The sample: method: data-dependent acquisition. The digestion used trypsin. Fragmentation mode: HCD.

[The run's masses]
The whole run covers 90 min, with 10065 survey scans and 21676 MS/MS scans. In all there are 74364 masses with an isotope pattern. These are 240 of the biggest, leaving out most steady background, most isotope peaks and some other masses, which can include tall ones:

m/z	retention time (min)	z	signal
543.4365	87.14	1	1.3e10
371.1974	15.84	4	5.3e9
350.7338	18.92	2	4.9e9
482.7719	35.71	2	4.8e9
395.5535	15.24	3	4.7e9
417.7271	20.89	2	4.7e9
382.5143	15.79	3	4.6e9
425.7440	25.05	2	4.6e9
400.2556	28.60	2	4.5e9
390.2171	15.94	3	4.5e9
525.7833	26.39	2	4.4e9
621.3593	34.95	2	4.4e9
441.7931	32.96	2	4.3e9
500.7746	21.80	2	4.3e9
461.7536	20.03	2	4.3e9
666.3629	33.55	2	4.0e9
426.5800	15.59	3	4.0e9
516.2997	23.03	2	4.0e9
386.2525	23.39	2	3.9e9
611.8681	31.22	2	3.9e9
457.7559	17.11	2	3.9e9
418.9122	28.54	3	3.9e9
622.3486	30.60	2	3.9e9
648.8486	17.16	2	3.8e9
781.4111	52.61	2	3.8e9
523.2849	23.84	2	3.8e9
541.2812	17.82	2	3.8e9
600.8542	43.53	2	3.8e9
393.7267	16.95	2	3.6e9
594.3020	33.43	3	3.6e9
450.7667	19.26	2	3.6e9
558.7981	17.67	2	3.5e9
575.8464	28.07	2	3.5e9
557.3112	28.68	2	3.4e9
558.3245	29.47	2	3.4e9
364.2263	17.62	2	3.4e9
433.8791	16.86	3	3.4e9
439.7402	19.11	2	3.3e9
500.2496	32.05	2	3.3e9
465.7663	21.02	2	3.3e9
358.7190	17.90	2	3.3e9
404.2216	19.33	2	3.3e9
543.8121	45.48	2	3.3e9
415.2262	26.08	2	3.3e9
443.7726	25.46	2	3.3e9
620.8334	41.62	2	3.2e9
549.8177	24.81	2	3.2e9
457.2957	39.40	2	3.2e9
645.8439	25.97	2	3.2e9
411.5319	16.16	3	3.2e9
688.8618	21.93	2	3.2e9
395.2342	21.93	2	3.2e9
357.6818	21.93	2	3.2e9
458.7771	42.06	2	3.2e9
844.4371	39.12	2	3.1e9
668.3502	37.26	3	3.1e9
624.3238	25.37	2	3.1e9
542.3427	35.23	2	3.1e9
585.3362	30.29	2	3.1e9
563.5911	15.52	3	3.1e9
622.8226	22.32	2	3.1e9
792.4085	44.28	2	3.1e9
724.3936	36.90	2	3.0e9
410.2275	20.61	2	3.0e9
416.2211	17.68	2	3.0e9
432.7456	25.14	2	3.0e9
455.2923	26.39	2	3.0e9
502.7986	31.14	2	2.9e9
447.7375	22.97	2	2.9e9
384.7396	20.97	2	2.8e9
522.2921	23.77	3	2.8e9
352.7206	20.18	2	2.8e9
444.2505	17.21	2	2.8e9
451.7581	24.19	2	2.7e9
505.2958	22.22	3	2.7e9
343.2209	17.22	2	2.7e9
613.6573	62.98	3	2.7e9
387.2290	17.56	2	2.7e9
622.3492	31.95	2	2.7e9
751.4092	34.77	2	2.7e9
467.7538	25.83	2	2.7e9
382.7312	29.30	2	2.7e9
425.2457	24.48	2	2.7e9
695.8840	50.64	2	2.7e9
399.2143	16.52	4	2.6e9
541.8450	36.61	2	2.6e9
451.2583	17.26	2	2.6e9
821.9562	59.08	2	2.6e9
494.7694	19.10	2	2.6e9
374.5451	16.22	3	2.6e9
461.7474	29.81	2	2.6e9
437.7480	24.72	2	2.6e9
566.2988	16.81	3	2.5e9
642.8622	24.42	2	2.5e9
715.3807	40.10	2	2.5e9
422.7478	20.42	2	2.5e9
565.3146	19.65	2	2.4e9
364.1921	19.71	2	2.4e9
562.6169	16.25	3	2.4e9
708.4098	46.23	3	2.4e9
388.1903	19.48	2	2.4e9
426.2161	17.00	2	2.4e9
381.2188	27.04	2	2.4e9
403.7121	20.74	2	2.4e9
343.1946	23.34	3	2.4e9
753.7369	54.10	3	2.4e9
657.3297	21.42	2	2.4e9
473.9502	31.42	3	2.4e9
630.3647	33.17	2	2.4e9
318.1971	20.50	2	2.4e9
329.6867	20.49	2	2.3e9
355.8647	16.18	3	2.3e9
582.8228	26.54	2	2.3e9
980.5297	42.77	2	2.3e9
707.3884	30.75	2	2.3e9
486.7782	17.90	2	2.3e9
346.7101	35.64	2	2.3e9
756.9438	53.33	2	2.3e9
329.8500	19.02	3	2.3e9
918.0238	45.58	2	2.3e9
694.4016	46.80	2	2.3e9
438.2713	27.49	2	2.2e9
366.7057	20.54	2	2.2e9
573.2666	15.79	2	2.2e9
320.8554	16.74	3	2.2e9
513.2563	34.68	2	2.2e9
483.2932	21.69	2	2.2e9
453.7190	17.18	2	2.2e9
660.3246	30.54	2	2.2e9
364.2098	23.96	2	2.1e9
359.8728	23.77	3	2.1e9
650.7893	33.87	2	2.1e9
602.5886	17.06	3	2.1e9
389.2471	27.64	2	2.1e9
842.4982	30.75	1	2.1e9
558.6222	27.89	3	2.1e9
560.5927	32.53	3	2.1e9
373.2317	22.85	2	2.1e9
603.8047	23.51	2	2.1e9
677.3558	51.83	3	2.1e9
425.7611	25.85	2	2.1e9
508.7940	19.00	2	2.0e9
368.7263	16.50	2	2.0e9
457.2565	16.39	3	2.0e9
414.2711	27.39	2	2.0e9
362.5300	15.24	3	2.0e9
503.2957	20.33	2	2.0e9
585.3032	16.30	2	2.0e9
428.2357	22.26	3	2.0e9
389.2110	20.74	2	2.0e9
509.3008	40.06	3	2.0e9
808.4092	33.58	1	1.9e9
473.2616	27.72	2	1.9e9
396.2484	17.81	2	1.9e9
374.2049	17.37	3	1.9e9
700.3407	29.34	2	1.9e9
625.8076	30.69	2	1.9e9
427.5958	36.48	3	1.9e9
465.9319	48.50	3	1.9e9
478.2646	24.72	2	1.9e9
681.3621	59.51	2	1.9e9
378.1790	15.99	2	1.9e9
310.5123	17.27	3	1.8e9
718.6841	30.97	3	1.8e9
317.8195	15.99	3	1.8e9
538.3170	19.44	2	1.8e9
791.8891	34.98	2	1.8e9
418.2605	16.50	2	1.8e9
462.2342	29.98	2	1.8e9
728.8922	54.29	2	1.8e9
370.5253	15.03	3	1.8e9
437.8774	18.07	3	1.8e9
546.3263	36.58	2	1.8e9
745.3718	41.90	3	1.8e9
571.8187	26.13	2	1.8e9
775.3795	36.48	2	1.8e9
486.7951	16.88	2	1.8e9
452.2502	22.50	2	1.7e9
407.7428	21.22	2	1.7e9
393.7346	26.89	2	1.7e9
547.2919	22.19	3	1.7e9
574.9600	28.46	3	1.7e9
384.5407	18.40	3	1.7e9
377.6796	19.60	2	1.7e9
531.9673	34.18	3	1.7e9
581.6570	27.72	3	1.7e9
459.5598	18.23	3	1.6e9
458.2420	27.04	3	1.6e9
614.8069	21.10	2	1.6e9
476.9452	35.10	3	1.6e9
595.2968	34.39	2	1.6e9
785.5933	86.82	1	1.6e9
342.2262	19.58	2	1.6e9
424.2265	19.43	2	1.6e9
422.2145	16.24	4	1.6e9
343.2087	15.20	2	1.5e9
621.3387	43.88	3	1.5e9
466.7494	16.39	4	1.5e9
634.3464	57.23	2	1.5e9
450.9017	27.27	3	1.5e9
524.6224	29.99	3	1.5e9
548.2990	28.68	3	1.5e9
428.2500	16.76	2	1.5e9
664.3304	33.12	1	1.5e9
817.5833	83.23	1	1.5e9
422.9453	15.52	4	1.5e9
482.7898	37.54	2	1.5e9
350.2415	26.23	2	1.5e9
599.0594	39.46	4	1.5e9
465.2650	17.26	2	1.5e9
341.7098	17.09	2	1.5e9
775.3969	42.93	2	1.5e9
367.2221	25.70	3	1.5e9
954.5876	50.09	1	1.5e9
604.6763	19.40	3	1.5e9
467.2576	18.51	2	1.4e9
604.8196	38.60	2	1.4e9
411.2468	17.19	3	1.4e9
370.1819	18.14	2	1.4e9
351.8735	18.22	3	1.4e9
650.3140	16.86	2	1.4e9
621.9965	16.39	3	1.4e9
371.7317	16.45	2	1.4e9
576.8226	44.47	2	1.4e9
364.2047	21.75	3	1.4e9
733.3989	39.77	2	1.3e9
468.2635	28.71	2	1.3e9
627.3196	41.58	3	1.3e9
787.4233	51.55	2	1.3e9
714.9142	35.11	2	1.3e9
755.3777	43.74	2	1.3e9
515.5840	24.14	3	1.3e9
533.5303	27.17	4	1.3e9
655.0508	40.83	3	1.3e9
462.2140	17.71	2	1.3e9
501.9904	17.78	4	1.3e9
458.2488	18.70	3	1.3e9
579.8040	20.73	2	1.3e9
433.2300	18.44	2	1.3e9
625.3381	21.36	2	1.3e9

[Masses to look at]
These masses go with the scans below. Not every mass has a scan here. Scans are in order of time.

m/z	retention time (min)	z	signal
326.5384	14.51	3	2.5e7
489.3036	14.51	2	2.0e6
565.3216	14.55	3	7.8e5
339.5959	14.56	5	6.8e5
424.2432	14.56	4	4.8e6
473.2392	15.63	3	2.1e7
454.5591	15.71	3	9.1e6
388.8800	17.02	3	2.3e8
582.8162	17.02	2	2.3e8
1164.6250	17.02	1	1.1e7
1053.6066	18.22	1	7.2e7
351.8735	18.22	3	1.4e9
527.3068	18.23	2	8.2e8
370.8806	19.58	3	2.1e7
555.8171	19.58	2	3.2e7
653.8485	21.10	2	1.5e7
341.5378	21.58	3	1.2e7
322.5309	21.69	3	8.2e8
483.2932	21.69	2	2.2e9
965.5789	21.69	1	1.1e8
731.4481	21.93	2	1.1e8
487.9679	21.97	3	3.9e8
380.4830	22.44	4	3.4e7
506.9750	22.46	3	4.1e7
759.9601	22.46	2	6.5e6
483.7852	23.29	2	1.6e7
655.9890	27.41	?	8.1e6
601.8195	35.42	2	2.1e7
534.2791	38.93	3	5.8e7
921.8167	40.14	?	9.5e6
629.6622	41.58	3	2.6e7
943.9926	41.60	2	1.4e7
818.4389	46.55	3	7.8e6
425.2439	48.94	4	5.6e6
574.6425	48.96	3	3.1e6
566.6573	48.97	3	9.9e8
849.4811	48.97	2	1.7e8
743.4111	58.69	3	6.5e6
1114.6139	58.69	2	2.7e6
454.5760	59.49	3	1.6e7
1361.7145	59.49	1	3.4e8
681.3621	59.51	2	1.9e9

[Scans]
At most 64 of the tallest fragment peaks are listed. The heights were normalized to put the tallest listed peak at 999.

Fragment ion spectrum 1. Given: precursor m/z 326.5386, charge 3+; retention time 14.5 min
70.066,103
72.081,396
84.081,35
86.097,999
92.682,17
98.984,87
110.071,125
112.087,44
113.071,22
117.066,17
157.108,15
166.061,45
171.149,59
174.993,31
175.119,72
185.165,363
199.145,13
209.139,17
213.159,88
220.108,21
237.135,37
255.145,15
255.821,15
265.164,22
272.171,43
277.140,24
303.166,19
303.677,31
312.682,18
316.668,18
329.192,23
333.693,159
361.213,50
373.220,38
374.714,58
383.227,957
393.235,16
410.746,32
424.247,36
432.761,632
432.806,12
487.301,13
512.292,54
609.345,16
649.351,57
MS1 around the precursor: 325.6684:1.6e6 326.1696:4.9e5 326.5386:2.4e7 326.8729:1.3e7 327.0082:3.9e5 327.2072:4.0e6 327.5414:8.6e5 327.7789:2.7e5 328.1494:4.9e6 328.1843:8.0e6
Possible identities:
* LVVHRTPR (almost certain)
Fragment annotation: 70.066 (Imm-P), 72.081 (Imm-V), 86.097 (Imm-L/I), 110.071 (Imm-H), 112.087 (Imm-R-NH3), 157.108 (y1-H2O), 171.149 (int VV-CO), 175.119 (y1), 185.165 (a2), 199.145 (int VV), 209.139 (int VH-CO), 213.159 (b2), 237.135 (int VH), 255.145 (y2-NH3), 255.821 (y6^3), 265.164 (y4^2), 272.171 (y2), 333.693 (y5^2), 373.220 (y3), 374.714 (y6-NH3^2), 383.227 (y6^2), 393.235 (int VHR), 424.247 (y7-NH3^2), 432.761 (y7^2), 512.292 (y4-NH3), 649.351 (y5-NH3)

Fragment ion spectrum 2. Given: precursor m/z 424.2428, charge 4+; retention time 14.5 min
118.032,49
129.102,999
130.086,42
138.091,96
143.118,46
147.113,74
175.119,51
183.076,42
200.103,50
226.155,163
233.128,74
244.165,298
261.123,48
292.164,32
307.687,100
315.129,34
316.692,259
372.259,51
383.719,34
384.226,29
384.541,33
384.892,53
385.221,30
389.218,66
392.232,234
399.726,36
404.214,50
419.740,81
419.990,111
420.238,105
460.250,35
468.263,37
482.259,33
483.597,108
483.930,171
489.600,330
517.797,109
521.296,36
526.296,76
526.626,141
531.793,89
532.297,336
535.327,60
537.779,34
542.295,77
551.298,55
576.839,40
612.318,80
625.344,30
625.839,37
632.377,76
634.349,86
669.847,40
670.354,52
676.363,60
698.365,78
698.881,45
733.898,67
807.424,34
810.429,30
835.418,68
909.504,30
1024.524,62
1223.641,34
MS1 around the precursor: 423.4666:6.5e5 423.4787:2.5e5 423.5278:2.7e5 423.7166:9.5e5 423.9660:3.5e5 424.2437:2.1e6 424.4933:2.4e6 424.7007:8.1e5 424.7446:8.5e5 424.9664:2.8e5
Possible identities:
* VKAQDVQRHPYKPK (almost certain)
Fragment annotation: 129.102 (y1-H2O), 130.086 (y1-NH3), 147.113 (y1), 226.155 (y2-H2O), 244.165 (y2), 315.129 (int AQD), 316.692 (y5^2), 372.259 (y3), 384.892 (y9^3), 389.218 (int PYK), 419.740 (prec-H2O^4), 419.990 (prec-NH3^4), 420.238 (prec-NH3^4 iso1), 489.600 (y12^3), 521.296 (int VQRH), 531.793 (b9^2), 532.297 (y13^3), 535.327 (y4), 542.295 (b5), 576.839 (y9^2), 625.344 (y10-H2O^2), 625.839 (y10-NH3^2), 632.377 (y5), 634.349 (y10^2), 733.898 (y12^2)

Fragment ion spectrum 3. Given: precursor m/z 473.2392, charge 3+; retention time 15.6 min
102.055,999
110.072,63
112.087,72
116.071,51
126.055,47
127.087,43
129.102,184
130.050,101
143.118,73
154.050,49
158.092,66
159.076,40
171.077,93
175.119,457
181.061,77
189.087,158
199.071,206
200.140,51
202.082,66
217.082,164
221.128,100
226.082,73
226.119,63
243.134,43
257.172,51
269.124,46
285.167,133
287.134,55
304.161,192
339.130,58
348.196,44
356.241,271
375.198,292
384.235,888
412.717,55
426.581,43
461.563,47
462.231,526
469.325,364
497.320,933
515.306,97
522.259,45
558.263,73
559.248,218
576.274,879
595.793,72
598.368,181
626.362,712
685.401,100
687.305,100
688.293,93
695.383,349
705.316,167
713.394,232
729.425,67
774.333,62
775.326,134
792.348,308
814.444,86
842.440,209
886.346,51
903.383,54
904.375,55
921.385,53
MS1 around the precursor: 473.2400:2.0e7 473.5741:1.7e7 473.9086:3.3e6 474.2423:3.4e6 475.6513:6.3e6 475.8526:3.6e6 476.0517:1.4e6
Possible identities:
* (cam)-RAVIESENSAER (more likely than not)
Fragment annotation: 102.055 (Imm-E), 112.087 (Imm-R-NH3), 158.092 (y1-NH3), 159.076 (int SA), 175.119 (y1), 189.087 (int ES-CO), 199.071 (int ES-H2O), 202.082 (int NS), 217.082 (int ES), 243.134 (int IE), 257.172 (a2), 285.167 (b2), 287.134 (y2-NH3), 304.161 (y2), 348.196 (b6-H2O^2), 356.241 (a3), 375.198 (y3), 384.235 (b3), 412.717 (b7-H2O^2), 462.231 (y4), 469.325 (a4), 497.320 (b4), 522.259 (b9^2), 558.263 (y5-H2O), 559.248 (y5-NH3), 576.274 (y5), 598.368 (a5), 626.362 (b5), 685.401 (a6), 687.305 (y6-H2O), 688.293 (y6-NH3), 695.383 (b6-H2O), 705.316 (y6), 713.394 (b6), 774.333 (y7-H2O), 775.326 (y7-NH3), 792.348 (y7), 814.444 (a7), 842.440 (b7), 903.383 (y8-H2O), 921.385 (y8)

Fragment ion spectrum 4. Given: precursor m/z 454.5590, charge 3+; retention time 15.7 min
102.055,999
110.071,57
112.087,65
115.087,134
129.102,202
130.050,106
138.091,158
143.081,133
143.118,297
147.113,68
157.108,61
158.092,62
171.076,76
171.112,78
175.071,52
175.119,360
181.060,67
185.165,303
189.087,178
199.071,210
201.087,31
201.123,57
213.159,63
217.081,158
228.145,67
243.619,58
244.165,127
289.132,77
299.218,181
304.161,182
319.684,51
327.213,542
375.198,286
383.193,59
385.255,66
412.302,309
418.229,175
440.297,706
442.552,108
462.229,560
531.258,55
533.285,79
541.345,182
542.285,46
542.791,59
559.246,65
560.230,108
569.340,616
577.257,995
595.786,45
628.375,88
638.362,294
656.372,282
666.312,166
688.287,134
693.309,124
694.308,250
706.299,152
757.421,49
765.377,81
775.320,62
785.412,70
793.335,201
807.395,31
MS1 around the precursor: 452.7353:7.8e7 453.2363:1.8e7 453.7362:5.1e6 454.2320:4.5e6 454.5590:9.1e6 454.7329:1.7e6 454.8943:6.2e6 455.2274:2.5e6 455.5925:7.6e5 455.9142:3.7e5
Possible identities:
* RAVIESEN(deam)SAER (almost certain)
Fragment annotation: 102.055 (Imm-E), 112.087 (Imm-R-NH3), 143.118 (int AV-CO), 157.108 (y1-H2O), 158.092 (y1-NH3), 171.112 (int AV), 175.119 (y1), 185.165 (int VI-CO), 189.087 (int ES-CO), 199.071 (int ES-H2O), 201.087 (int AE), 213.159 (int VI), 217.081 (int ES), 228.145 (b2), 289.132 (y5^2), 299.218 (a3), 304.161 (y2), 319.684 (b6-H2O^2), 327.213 (b3), 375.198 (y3), 412.302 (a4), 440.297 (b4), 462.229 (y4), 541.345 (a5), 559.246 (y5-H2O), 560.230 (y5-NH3), 569.340 (b5), 577.257 (y5), 628.375 (a6), 638.362 (b6-H2O), 656.372 (b6), 688.287 (y6-H2O), 706.299 (y6), 757.421 (a7), 775.320 (y7-H2O), 785.412 (b7), 793.335 (y7)

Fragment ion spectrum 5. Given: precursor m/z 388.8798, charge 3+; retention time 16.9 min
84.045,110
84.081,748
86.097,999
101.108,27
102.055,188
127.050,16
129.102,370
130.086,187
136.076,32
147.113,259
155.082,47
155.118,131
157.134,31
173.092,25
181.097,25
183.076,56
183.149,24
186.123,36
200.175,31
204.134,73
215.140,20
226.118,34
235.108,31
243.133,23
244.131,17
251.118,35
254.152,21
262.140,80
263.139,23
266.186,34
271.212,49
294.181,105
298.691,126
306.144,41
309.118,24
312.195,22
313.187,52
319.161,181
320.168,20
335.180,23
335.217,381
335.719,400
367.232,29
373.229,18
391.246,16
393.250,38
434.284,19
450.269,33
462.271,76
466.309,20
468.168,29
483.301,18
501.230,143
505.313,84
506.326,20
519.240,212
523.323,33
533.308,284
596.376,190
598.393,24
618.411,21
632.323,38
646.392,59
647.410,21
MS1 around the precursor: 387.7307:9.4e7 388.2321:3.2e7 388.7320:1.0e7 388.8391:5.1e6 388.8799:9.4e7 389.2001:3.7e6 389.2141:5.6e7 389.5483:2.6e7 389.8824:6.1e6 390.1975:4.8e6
Possible identities:
* KVYAAIEAGDK (almost certain)
Fragment annotation: 84.045 (Imm-E-H2O), 84.081 (Imm-K-NH3), 86.097 (Imm-L/I), 101.108 (a1), 102.055 (Imm-E), 129.102 (y1-H2O), 130.086 (y1-NH3), 136.076 (Imm-Y), 147.113 (y1), 200.175 (a2), 215.140 (int IE-CO), 235.108 (int YA), 243.133 (int IE), 244.131 (y2-H2O), 251.118 (y5-H2O^2), 262.140 (y2), 263.139 (int VY), 306.144 (int YAA), 319.161 (y3), 462.271 (b4), 501.230 (y5-H2O), 505.313 (a5), 519.240 (y5), 533.308 (b5), 632.323 (y6), 646.392 (b6)

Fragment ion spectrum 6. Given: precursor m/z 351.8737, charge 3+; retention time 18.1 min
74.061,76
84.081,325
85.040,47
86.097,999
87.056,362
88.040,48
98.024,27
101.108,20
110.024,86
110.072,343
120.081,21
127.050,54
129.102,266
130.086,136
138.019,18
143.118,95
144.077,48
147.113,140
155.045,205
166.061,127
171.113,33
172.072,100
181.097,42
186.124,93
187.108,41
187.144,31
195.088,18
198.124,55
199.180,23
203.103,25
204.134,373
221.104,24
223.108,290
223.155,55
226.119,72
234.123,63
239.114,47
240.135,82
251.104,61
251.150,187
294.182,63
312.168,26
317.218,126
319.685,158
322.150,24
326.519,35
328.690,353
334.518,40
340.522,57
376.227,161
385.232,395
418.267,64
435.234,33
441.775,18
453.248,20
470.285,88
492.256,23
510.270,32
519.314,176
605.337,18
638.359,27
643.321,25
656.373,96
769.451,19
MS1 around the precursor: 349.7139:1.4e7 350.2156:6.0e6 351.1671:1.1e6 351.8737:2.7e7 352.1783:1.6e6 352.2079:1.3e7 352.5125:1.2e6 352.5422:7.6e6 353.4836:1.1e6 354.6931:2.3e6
Possible identities:
* NGIIHTTIGK (almost certain)
Fragment annotation: 74.061 (y1^2), 84.081 (Imm-K-NH3), 86.097 (Imm-L/I), 87.056 (a1), 101.108 (Imm-K), 110.072 (Imm-H), 129.102 (y1-H2O), 130.086 (y1-NH3), 143.118 (int GI-CO), 144.077 (a2), 147.113 (y1), 155.045 (b2-NH3), 171.113 (int GI), 172.072 (b2), 186.124 (y2-H2O), 187.108 (y2-NH3), 203.103 (int TT), 204.134 (y2), 221.104 (int HT-H2O), 223.155 (int IH-CO), 239.114 (int HT), 251.150 (int IH), 317.218 (y3), 319.685 (y6-H2O^2), 328.690 (y6^2), 376.227 (y7-H2O^2), 385.232 (y7^2), 418.267 (y4), 441.775 (y8^2), 453.248 (int IHTT), 470.285 (y9^2), 519.314 (y5), 638.359 (y6-H2O), 656.373 (y6), 769.451 (y7)

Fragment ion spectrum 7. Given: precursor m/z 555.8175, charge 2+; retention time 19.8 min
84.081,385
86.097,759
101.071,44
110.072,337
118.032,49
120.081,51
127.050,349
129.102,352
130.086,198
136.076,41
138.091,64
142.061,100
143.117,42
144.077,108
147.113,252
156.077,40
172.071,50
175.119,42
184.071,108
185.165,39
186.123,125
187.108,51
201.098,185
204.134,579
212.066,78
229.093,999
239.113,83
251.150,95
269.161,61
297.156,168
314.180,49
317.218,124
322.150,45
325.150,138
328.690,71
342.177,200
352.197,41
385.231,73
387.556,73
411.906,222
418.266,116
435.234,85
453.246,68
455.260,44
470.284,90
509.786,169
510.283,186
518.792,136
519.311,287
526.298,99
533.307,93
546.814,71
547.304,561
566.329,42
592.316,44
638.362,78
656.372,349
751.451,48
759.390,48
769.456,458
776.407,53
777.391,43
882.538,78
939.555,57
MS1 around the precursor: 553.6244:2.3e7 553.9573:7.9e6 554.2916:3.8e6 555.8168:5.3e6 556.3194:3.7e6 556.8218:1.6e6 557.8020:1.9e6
Relative to scan 6, the neutral mass is about 57.02 Da heavier. Recurring here: that scan's y3, y4, y5, y6, y6^2, y7, y7^2 and y9^2. Moved by the same mass: that scan's b2 to 229.093.
Possible identities:
* (cam)-NGIIHTTIGK (highly likely)
Fragment annotation: 84.081 (Imm-K-NH3), 86.097 (Imm-L/I), 110.072 (Imm-H), 129.102 (y1-H2O), 130.086 (y1-NH3), 144.077 (a1), 147.113 (y1), 172.071 (b1), 186.123 (y2-H2O), 187.108 (y2-NH3), 201.098 (a2), 204.134 (y2), 212.066 (b2-NH3), 229.093 (b2), 239.113 (int HT), 251.150 (int IH), 314.180 (a3), 317.218 (y3), 325.150 (b3-NH3), 328.690 (y6^2), 342.177 (b3), 352.197 (int IHT), 385.231 (y7^2), 418.266 (y4), 453.246 (int IHTT), 455.260 (b4), 470.284 (y9^2), 519.311 (y5), 546.814 (prec-H2O^2), 547.304 (prec-NH3^2), 592.316 (b5), 638.362 (y6-H2O), 656.372 (y6), 751.451 (y7-H2O), 769.456 (y7), 776.407 (b7-H2O), 777.391 (b7-NH3), 882.538 (y8), 939.555 (y9)

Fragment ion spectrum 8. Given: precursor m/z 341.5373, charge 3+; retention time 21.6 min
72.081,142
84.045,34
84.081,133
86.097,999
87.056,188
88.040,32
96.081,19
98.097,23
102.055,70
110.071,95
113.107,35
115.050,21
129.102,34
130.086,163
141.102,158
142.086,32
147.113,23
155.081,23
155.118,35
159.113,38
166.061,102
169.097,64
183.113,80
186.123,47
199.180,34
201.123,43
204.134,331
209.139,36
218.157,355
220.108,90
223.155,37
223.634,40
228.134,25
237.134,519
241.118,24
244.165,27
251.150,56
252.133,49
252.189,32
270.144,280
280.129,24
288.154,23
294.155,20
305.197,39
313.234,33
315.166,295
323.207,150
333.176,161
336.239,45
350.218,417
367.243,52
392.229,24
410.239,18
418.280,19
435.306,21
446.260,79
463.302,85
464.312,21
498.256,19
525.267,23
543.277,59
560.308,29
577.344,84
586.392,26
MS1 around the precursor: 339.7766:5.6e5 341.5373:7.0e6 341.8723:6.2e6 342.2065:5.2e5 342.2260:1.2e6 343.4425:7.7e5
Possible identities:
* VHIINLE(cam)K (about even)
* VHIINLEK(cam) (less likely)
Too few site-determining ions to place the modification firmly.
Fragment annotation, taking the likeliest candidate: 72.081 (Imm-V), 84.081 (Imm-K-NH3), 86.097 (Imm-L/I), 87.056 (Imm-N), 110.071 (Imm-H), 129.102 (y1-H2O), 130.086 (y1-NH3), 147.113 (y1), 209.139 (a2), 223.155 (int HI-CO), 223.634 (y3^2), 228.134 (int IN), 237.134 (b2), 251.150 (int HI), 315.166 (y2-H2O), 333.176 (y2), 350.218 (b3), 435.306 (a4), 446.260 (y3), 463.302 (b4), 543.277 (y4-NH3), 560.308 (y4), 577.344 (b5)

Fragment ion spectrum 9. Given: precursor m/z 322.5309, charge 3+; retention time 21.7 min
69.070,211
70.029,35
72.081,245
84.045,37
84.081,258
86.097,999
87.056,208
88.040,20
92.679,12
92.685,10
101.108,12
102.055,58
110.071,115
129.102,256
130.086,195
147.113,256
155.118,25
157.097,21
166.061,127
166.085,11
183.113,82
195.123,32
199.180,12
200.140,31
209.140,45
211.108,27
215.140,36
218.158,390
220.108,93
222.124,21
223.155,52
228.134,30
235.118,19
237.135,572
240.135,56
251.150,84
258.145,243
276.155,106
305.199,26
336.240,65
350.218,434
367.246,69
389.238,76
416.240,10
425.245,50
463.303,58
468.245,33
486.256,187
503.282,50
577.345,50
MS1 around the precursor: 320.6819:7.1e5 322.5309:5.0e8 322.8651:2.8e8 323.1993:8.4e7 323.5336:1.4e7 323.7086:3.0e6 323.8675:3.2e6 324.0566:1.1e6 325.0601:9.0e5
Possible identities:
* VHIINLEK (almost certain)
Fragment annotation: 72.081 (Imm-V), 84.045 (Imm-E-H2O), 84.081 (Imm-K-NH3), 86.097 (Imm-L/I), 87.056 (Imm-N), 101.108 (Imm-K), 102.055 (Imm-E), 110.071 (Imm-H), 129.102 (y1-H2O), 130.086 (y1-NH3), 147.113 (y1), 195.123 (y3^2), 200.140 (int IN-CO), 209.140 (a2), 223.155 (int HI-CO), 228.134 (int IN), 237.135 (b2), 251.150 (int HI), 258.145 (y2-H2O), 276.155 (y2), 350.218 (b3), 389.238 (y3), 425.245 (y7-NH3^2), 463.303 (b4), 486.256 (y4-NH3), 503.282 (y4), 577.345 (b5)

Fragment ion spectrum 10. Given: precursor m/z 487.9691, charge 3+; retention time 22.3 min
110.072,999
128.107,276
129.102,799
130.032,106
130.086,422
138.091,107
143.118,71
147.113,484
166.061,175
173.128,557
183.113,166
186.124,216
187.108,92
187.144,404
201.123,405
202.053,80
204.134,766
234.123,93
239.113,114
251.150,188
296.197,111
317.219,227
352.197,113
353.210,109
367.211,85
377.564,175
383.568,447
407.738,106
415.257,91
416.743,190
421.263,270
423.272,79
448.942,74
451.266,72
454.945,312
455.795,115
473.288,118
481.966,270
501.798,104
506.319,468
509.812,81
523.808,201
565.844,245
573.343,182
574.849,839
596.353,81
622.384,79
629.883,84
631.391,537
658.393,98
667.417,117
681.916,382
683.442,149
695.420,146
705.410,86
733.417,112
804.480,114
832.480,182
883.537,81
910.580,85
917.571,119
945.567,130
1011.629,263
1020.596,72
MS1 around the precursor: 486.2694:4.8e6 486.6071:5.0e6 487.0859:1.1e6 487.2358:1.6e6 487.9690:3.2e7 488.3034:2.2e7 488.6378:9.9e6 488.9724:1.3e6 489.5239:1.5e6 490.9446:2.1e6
Possible identities:
* VTIHTARPGIVIGK (almost certain)
Fragment annotation: 110.072 (Imm-H), 129.102 (y1-H2O), 130.086 (y1-NH3), 147.113 (y1), 173.128 (a2), 183.113 (b2-H2O), 186.124 (y2-H2O), 187.108 (y2-NH3), 201.123 (b2), 204.134 (y2), 239.113 (int HT), 251.150 (int IH), 296.197 (b3-H2O), 317.219 (y3), 352.197 (int TIH), 383.568 (y11^3), 421.263 (y12^3), 423.272 (a4), 451.266 (b4), 454.945 (y13^3), 455.795 (y9^2), 481.966 (prec-H2O^3), 506.319 (y10^2), 523.808 (b10^2), 565.844 (y11-H2O^2), 573.343 (b11^2), 574.849 (y11^2), 622.384 (y12-H2O^2), 629.883 (b12^2), 631.391 (y12^2), 658.393 (b13^2), 681.916 (y13^2), 683.442 (y7), 910.580 (y9), 1011.629 (y10)

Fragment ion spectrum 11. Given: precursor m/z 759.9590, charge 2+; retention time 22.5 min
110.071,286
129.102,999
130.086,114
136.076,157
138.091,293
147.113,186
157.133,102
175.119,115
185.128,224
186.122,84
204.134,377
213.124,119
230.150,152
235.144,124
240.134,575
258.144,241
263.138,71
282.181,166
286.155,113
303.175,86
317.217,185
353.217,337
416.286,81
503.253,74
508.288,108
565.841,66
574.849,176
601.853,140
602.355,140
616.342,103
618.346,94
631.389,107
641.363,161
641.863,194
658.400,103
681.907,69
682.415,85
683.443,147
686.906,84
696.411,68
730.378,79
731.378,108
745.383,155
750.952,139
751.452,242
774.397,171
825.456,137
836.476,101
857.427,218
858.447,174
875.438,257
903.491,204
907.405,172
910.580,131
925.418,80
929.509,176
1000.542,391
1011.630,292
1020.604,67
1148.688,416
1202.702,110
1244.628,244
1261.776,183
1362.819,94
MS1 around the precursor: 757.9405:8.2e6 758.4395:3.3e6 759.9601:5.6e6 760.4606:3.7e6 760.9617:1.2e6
Compared with scan 10, the neutral mass is about 57.02 Da heavier. The peaks in common include scan 10's y2, y3, y7, y9, y10, y11^2, y12^2 and y13^2. Moved by the same mass, divided by the ion's charge: scan 10's b2 to 258.144, b4 to 508.288, b11^2 to 601.853, b12^2 to 658.400, b13^2 to 686.906.
Possible identities:
* (cam)-VTIHTARPGIVIGK (highly likely)
Fragment annotation: 110.071 (Imm-H), 129.102 (a1), 130.086 (y1-NH3), 147.113 (y1), 186.122 (y2-H2O), 204.134 (y2), 230.150 (a2), 240.134 (b2-H2O), 258.144 (b2), 317.217 (y3), 353.217 (b3-H2O), 416.286 (y4), 508.288 (b4), 565.841 (y11-H2O^2), 574.849 (y11^2), 601.853 (b11^2), 602.355 (b11^2 iso1), 631.389 (y12^2), 658.400 (b12^2), 681.907 (y13^2), 683.443 (y7), 686.906 (b13^2), 750.952 (prec-H2O^2), 751.452 (prec-NH3^2), 836.476 (b7), 910.580 (y9), 1011.630 (y10), 1148.688 (y11), 1202.702 (b11), 1261.776 (y12), 1362.819 (y13)

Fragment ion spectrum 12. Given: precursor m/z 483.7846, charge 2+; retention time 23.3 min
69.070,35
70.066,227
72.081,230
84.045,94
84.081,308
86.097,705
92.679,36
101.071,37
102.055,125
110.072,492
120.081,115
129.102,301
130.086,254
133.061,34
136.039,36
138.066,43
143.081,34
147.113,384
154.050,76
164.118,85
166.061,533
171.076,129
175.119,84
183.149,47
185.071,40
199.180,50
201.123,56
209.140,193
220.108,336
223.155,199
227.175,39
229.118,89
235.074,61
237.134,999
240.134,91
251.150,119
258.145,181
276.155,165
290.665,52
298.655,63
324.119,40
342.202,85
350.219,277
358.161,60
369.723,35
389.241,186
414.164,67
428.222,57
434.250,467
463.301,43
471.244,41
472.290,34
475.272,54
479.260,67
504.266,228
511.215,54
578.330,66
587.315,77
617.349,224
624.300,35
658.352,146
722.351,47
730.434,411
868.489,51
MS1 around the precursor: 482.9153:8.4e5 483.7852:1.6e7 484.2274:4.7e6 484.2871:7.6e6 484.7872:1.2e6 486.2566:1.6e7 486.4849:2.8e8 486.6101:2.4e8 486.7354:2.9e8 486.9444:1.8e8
Compared with scan 9, this peptide measures about 0.98 Da heavier. The peaks in common include that scan's b2, b3, b4, y1, y2 and y3. Shifted by that mass: scan 9's b5 to 578.330, y4 to 504.266.
Possible identities:
* VHIIN(deam)LEK (almost certain)
Fragment annotation: 72.081 (Imm-V), 84.045 (Imm-E-H2O), 84.081 (Imm-K-NH3), 86.097 (Imm-L/I), 102.055 (Imm-E), 110.072 (Imm-H), 129.102 (y1-H2O), 130.086 (y1-NH3), 147.113 (y1), 199.180 (int II-CO), 201.123 (int IN(deam)-CO), 209.140 (a2), 223.155 (int HI-CO), 227.175 (int II), 229.118 (int IN(deam)), 237.134 (b2), 251.150 (int HI), 258.145 (y2-H2O), 276.155 (y2), 342.202 (int IIN(deam)), 350.219 (b3), 358.161 (int N(deam)LE), 389.241 (y3), 434.250 (y7^2), 463.301 (b4), 471.244 (int IN(deam)LE), 475.272 (prec-NH3^2), 479.260 (int HIIN(deam)), 504.266 (y4), 578.330 (b5), 617.349 (y5), 730.434 (y6)

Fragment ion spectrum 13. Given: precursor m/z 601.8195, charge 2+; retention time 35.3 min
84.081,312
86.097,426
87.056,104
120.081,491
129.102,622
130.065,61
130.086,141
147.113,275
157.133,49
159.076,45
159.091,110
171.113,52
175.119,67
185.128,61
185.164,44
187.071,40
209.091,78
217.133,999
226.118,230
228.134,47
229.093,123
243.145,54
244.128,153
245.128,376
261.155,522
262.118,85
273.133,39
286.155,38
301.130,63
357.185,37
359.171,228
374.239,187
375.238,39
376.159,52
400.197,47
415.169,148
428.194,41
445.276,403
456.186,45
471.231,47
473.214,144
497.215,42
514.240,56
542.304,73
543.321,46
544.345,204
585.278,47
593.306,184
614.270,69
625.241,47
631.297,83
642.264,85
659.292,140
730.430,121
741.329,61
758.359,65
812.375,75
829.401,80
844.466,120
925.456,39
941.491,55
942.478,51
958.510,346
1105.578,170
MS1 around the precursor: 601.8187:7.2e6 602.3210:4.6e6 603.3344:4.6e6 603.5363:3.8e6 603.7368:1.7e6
Possible identities:
* PFNNWVALNK (almost certain)
Fragment annotation: 84.081 (Imm-K-NH3), 86.097 (Imm-L/I), 87.056 (Imm-N), 120.081 (Imm-F), 129.102 (y1-H2O), 130.086 (y1-NH3), 147.113 (y1), 157.133 (int AL-CO), 159.091 (Imm-W), 171.113 (int VA), 185.128 (int AL), 217.133 (a2), 228.134 (int LN), 229.093 (int NN), 243.145 (y2-H2O), 244.128 (y2-NH3), 245.128 (b2), 261.155 (y2), 262.118 (int FN), 273.133 (int NW-CO), 286.155 (int WV), 301.130 (int NW), 359.171 (b3), 374.239 (y3), 376.159 (int FNN), 400.197 (int NWV), 415.169 (int NNW), 445.276 (y4), 456.186 (b4-NH3), 471.231 (int NWVA), 473.214 (b4), 514.240 (int NNWV), 544.345 (y5), 593.306 (prec-NH3^2), 631.297 (a5), 642.264 (b5-NH3), 659.292 (b5), 730.430 (y6), 741.329 (b6-NH3), 758.359 (b6), 812.375 (b7-NH3), 829.401 (b7), 844.466 (y7), 925.456 (b8-NH3), 941.491 (y8-NH3), 942.478 (b8), 958.510 (y8), 1105.578 (y9)

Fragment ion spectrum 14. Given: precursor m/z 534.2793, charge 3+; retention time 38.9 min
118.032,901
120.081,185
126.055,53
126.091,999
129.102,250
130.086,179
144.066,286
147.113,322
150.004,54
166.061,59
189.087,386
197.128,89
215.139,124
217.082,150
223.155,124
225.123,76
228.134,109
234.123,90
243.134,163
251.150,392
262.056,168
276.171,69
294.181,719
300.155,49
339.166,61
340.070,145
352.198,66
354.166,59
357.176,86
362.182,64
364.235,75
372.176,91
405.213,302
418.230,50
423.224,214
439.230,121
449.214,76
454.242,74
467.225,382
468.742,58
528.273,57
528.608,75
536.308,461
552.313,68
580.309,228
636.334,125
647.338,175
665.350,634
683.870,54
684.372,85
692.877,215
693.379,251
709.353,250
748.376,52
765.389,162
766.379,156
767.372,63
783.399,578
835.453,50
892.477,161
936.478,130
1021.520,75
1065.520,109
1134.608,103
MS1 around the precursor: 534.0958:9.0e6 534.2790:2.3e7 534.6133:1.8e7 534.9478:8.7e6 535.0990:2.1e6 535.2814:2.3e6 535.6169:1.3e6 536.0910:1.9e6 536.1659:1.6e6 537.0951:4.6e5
Possible identities:
* DTLHLEGK(ac)ELEFK (about even)
* DTIHLEGK(ac)ELEFK (about even)
Leucine and isoleucine cannot be told apart here.
Fragment annotation, taking the likeliest candidate: 120.081 (Imm-F), 126.091 (Imm-K(ac)-NH3), 129.102 (y1-H2O), 130.086 (y1-NH3), 147.113 (y1), 189.087 (a2), 197.128 (int TL-H2O), 215.139 (int TL), 217.082 (b2), 223.155 (int LH-CO), 225.123 (int LE-H2O), 228.134 (int GK(ac)), 243.134 (int LE), 251.150 (int LH), 276.171 (y2-H2O), 294.181 (y2), 300.155 (int K(ac)E), 339.166 (int EGK(ac)-H2O), 352.198 (int TLH), 354.166 (int ELE-H2O), 357.176 (int EGK(ac)), 364.235 (int LHL), 372.176 (int ELE), 405.213 (y3-H2O), 418.230 (y6^2), 423.224 (y3), 439.230 (a4), 449.214 (b4-H2O), 467.225 (b4), 468.742 (b8^2), 528.273 (prec-H2O^3), 528.608 (prec-NH3^3), 536.308 (y4), 552.313 (a5), 580.309 (b5), 636.334 (y10^2), 647.338 (y5-H2O), 665.350 (y5), 683.870 (y11-H2O^2), 684.372 (y11-H2O^2 iso1), 692.877 (y11^2), 693.379 (y11^2 iso1), 709.353 (b6), 766.379 (b7), 835.453 (y6), 892.477 (y7), 936.478 (b8), 1021.520 (y8), 1065.520 (b9), 1134.608 (y9)

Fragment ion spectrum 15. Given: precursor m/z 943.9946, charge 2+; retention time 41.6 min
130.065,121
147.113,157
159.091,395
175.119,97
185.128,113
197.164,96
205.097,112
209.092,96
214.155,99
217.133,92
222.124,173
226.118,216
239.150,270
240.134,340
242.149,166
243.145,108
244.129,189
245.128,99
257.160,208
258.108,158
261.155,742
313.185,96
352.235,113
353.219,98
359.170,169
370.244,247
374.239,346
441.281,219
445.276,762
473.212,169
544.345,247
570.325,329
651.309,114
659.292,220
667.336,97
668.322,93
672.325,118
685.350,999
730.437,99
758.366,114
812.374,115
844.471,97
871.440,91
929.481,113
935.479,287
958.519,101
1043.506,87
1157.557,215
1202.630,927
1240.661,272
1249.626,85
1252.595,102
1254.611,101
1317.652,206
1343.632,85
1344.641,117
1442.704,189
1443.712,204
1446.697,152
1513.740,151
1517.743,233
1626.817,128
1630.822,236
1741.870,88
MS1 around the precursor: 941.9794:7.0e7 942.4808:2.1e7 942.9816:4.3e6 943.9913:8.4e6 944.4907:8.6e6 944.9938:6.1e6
Relative to scan 13, this peptide measures about 684.35 Da heavier. Shared peaks include scan 13's y1, y2, y3, y4, y5 and y7. Moved by the same mass: that scan's b3 to 1043.506 (b9 here), b4 to 1157.557 (b10 here), b5 to 1343.632 (b11 here), b6 to 1442.704 (b12 here), b7 to 1513.740 (b13 here).
Possible identities:
* KQLAEDPFNNWVALNK (almost certain)
Fragment annotation: 147.113 (y1), 159.091 (Imm-W), 185.128 (int LA), 214.155 (int QL-CO), 217.133 (int PF-CO), 239.150 (b2-H2O), 240.134 (b2-NH3), 242.149 (int QL), 243.145 (y2-H2O), 244.129 (y2-NH3), 245.128 (int PF), 257.160 (b2), 261.155 (y2), 313.185 (int QLA), 352.235 (b3-H2O), 353.219 (b3-NH3), 359.170 (int PFN), 370.244 (b3), 374.239 (y3), 441.281 (b4), 445.276 (y4), 473.212 (int PFNN), 544.345 (y5), 570.325 (b5), 659.292 (int PFNNW), 667.336 (b6-H2O), 668.322 (b6-NH3), 672.325 (b11^2), 685.350 (b6), 758.366 (int PFNNWV), 844.471 (y7), 935.479 (prec-NH3^2), 1043.506 (b9), 1157.557 (b10), 1202.630 (y10), 1317.652 (y11), 1343.632 (b11), 1344.641 (b11 iso1), 1442.704 (b12), 1443.712 (b12 iso1), 1446.697 (y12), 1513.740 (b13), 1517.743 (y13), 1626.817 (b14), 1630.822 (y14)

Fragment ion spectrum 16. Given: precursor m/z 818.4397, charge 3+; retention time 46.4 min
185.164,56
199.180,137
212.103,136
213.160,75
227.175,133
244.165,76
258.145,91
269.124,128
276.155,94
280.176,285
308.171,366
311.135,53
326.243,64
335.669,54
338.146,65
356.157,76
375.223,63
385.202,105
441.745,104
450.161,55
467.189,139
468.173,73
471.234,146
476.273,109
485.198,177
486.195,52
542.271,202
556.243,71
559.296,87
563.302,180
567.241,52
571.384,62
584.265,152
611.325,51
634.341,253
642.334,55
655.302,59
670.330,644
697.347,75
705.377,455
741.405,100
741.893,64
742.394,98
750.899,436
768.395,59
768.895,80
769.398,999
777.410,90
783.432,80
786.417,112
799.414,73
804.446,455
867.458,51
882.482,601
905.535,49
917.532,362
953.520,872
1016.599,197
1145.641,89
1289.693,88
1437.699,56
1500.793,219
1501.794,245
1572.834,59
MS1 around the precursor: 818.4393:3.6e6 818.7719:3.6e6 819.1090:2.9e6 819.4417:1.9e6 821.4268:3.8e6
Possible identities:
* H(cam)IYAQVIAPNGSEVLVAASTVEK (about even)
* (cam)-HIYAQVIAPNGSEVLVAASTVEK (less likely)
Too few site-determining ions to place the modification firmly.
Fragment annotation, taking the likeliest candidate: 185.164 (int VI-CO), 212.103 (int PN), 213.160 (int VI), 258.145 (y2-H2O), 269.124 (int PNG), 276.155 (y2), 280.176 (a2), 308.171 (b2), 335.669 (b5^2), 356.157 (int PNGS), 375.223 (y3), 385.202 (b6^2), 441.745 (b7^2), 471.234 (b3), 476.273 (y4), 485.198 (int PNGSE), 542.271 (b4), 563.302 (y5), 584.265 (int PNGSEV), 611.325 (b11^2), 634.341 (y6), 642.334 (a5), 670.330 (b5), 705.377 (y7), 741.405 (a6), 741.893 (y15-H2O^2), 742.394 (y15-H2O^2 iso1), 750.899 (y15^2), 768.895 (b14^2), 769.398 (b6), 777.410 (y16-H2O^2), 786.417 (y16^2), 804.446 (y8), 882.482 (b7), 917.532 (y9), 953.520 (b8), 1016.599 (y10), 1145.641 (y11), 1289.693 (y13), 1437.699 (b13), 1500.793 (y15), 1501.794 (y15 iso1)

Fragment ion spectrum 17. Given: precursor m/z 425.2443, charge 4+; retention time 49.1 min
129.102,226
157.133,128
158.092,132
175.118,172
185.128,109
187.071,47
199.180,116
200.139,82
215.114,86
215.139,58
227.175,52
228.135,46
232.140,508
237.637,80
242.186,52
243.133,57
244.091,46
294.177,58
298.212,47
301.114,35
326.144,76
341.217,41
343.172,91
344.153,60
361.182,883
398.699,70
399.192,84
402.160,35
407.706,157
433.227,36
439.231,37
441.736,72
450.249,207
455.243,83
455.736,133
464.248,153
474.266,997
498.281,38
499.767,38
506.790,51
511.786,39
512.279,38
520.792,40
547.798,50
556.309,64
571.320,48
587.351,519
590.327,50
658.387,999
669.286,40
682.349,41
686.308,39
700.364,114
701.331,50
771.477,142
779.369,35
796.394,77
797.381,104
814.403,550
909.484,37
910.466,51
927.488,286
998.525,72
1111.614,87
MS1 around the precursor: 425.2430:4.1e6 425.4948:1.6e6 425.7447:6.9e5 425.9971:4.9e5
Possible identities:
* LKGNTGENLLALLEGR (almost certain)
Fragment annotation: 157.133 (int LA-CO), 158.092 (y1-NH3), 175.118 (y1), 185.128 (int LA), 187.071 (int GE), 199.180 (int LL-CO), 200.139 (int NL-CO), 215.114 (y2-NH3), 215.139 (int LE-CO), 227.175 (int LL), 228.135 (int NL), 232.140 (y2), 237.637 (y4^2), 242.186 (b2), 243.133 (int LE), 244.091 (int EN), 294.177 (y5^2), 298.212 (int LLA), 301.114 (int GEN), 341.217 (int NLL), 343.172 (y3-H2O), 344.153 (y3-NH3), 361.182 (y3), 398.699 (b8-H2O^2), 399.192 (b8-NH3^2), 402.160 (int NTGE), 407.706 (b8^2), 455.243 (b9-H2O^2), 455.736 (b9-NH3^2), 464.248 (b9^2), 474.266 (y4), 511.786 (b10-H2O^2), 512.279 (b10-NH3^2), 520.792 (b10^2), 547.798 (b11-NH3^2), 556.309 (b11^2), 571.320 (b6), 587.351 (y5), 658.387 (y6), 682.349 (b7-H2O), 700.364 (b7), 771.477 (y7), 796.394 (b8-H2O), 797.381 (b8-NH3), 814.403 (b8), 909.484 (b9-H2O), 910.466 (b9-NH3), 927.488 (b9), 1111.614 (b11)

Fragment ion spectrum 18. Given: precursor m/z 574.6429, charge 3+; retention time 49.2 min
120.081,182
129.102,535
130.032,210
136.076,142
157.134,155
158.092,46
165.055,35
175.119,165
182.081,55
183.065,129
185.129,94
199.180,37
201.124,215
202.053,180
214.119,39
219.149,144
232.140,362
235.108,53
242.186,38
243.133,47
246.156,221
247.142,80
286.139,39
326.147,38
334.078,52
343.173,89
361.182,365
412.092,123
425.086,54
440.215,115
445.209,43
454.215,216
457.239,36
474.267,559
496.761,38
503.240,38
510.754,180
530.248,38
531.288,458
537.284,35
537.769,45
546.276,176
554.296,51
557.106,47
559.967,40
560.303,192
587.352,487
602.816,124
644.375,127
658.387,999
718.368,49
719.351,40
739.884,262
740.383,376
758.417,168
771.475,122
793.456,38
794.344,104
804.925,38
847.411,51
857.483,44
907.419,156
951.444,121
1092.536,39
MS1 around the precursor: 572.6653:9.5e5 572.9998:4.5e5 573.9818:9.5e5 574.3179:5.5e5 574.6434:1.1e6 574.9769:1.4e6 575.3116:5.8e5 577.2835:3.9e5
Against scan 17, the neutral mass is about 23.96 Da heavier. The peaks in common include scan 17's b2, y1, y2, y3, y4, y5, y6 and y7. Shifted by that mass: scan 17's b9 to 951.444.
Possible identities:
* LKGNTGENLLALLEGR + an aluminium ion in place of three protons (+23.958 Da) (site open) (highly likely)
Fragment annotation: 158.092 (y1-NH3), 175.119 (y1), 232.140 (y2), 242.186 (b2), 343.173 (y3-H2O), 361.182 (y3), 457.239 (y4-NH3), 474.267 (y4), 554.296 (b6-NH3), 587.352 (y5), 658.387 (y6), 771.475 (y7), 951.444 (b9)

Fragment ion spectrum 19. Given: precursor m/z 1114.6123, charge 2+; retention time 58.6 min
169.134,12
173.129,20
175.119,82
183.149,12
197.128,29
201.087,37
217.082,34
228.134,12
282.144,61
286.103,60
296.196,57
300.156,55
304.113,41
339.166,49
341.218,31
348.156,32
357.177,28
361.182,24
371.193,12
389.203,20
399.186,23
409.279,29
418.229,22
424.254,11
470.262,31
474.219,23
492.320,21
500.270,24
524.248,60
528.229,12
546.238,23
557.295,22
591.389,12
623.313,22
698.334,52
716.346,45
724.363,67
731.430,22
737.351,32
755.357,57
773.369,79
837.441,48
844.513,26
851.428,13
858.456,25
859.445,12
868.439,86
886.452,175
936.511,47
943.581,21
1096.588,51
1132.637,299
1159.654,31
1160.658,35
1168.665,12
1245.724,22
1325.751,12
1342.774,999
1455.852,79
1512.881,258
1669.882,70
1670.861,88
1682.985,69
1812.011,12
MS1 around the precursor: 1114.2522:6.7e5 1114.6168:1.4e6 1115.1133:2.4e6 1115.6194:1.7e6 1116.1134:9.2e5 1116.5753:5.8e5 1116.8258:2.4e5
Possible identities:
* TDSIEK(ac)GLPIPVVITVYADR (highly likely)
Fragment annotation: 169.134 (int PV-CO), 175.119 (y1), 197.128 (int PV), 217.082 (b2), 228.134 (int K(ac)G), 282.144 (int EK(ac)-H2O), 286.103 (b3-H2O), 296.196 (int PVV), 300.156 (int EK(ac)), 304.113 (b3), 339.166 (int EK(ac)G-H2O), 341.218 (int K(ac)GL), 357.177 (int EK(ac)G), 361.182 (y3), 399.186 (b4-H2O), 409.279 (int IPVV), 470.262 (int IEK(ac)G), 500.270 (int SIEK(ac)), 524.248 (y4), 528.229 (b5-H2O), 546.238 (b5), 623.313 (y5), 698.334 (b6-H2O), 716.346 (b6), 724.363 (y6), 755.357 (b7-H2O), 773.369 (b7), 837.441 (y7), 858.456 (a8), 868.439 (b8-H2O), 886.452 (b8), 936.511 (y8), 1096.588 (b10), 1132.637 (y10), 1245.724 (y11), 1325.751 (y12-NH3), 1342.774 (y12), 1455.852 (y13), 1512.881 (y14), 1682.985 (y15), 1812.011 (y16)

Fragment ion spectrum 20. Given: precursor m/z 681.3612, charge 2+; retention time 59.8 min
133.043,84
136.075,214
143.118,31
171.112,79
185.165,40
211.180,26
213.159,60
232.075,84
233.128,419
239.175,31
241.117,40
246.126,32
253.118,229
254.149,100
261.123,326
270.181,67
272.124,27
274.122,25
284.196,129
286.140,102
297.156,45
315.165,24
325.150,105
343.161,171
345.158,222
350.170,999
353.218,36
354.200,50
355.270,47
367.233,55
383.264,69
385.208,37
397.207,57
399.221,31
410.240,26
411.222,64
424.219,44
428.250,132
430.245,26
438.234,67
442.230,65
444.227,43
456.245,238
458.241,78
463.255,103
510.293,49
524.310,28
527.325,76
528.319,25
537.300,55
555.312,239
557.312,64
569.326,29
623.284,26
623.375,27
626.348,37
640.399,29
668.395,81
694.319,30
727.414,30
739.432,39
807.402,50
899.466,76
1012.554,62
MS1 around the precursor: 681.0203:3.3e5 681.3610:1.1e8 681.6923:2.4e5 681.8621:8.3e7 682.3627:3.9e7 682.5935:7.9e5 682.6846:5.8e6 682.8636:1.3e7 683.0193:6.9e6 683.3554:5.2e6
Possible identities:
* GDLGLVIAC(cam)LPYA (almost certain)
Fragment annotation: 133.043 (Imm-C(cam)), 136.075 (Imm-Y), 143.118 (int LG-CO), 171.112 (int LG), 185.165 (int LV-CO), 213.159 (int LV), 232.075 (int AC(cam)), 233.128 (int PY-CO), 246.126 (int C(cam)L-CO), 253.118 (y2), 261.123 (int PY), 270.181 (int GLV), 274.122 (int C(cam)L), 284.196 (int LGL), 286.140 (b3), 315.165 (a4), 325.150 (b4-H2O), 343.161 (b4), 345.158 (int IAC(cam)), 350.170 (y3), 383.264 (int LGLV), 399.221 (int DLGL), 428.250 (a5), 438.234 (b5-H2O), 444.227 (int VIAC(cam)), 456.245 (b5), 458.241 (int IAC(cam)L), 463.255 (y4), 537.300 (b6-H2O), 555.312 (b6), 623.284 (y5), 640.399 (a7), 668.395 (b7), 694.319 (y6), 739.432 (b8), 807.402 (y7), 899.466 (b9), 1012.554 (b10)

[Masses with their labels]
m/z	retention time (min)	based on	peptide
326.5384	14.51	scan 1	LVVHRTPR
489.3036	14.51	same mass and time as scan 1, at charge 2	LVVHRTPR
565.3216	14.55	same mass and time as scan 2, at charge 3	VKAQDVQRHPYKPK
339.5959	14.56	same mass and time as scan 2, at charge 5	VKAQDVQRHPYKPK
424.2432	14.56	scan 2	VKAQDVQRHPYKPK
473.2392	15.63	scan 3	(cam)-RAVIESENSAER (uncertain)
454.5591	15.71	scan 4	RAVIESEN(deam)SAER
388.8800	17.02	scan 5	KVYAAIEAGDK
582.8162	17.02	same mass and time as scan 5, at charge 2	KVYAAIEAGDK
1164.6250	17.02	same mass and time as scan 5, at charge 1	KVYAAIEAGDK
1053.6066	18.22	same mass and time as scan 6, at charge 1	NGIIHTTIGK
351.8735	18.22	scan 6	NGIIHTTIGK
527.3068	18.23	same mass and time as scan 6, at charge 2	NGIIHTTIGK
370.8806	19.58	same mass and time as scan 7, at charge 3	(cam)-NGIIHTTIGK
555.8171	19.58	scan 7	(cam)-NGIIHTTIGK
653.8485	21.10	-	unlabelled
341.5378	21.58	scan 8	VHIINLE(cam)K (only a guess)
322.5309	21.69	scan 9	VHIINLEK
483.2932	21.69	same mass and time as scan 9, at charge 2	VHIINLEK
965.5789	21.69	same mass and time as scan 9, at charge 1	VHIINLEK
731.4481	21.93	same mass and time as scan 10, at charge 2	VTIHTARPGIVIGK
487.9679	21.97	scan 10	VTIHTARPGIVIGK
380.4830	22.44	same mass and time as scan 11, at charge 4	(cam)-VTIHTARPGIVIGK
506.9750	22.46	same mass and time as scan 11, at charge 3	(cam)-VTIHTARPGIVIGK
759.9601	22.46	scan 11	(cam)-VTIHTARPGIVIGK
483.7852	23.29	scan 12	VHIIN(deam)LEK
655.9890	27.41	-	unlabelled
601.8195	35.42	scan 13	PFNNWVALNK
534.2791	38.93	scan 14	DTLHLEGK(ac)ELEFK (I or L uncertain)
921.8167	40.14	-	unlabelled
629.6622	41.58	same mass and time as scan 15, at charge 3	KQLAEDPFNNWVALNK
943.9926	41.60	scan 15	KQLAEDPFNNWVALNK
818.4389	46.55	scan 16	H(cam)IYAQVIAPNGSEVLVAASTVEK (only a guess)
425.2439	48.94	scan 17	LKGNTGENLLALLEGR
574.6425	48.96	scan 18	LKGNTGENLLALLEGR + an aluminium ion in place of three protons (+23.958 Da) (site open)
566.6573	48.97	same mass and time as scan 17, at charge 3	LKGNTGENLLALLEGR
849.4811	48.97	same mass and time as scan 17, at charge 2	LKGNTGENLLALLEGR
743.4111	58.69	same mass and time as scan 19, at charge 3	TDSIEK(ac)GLPIPVVITVYADR
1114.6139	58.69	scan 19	TDSIEK(ac)GLPIPVVITVYADR
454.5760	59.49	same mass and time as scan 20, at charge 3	GDLGLVIAC(cam)LPYA
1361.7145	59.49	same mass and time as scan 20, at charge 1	GDLGLVIAC(cam)LPYA
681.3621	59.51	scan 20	GDLGLVIAC(cam)LPYA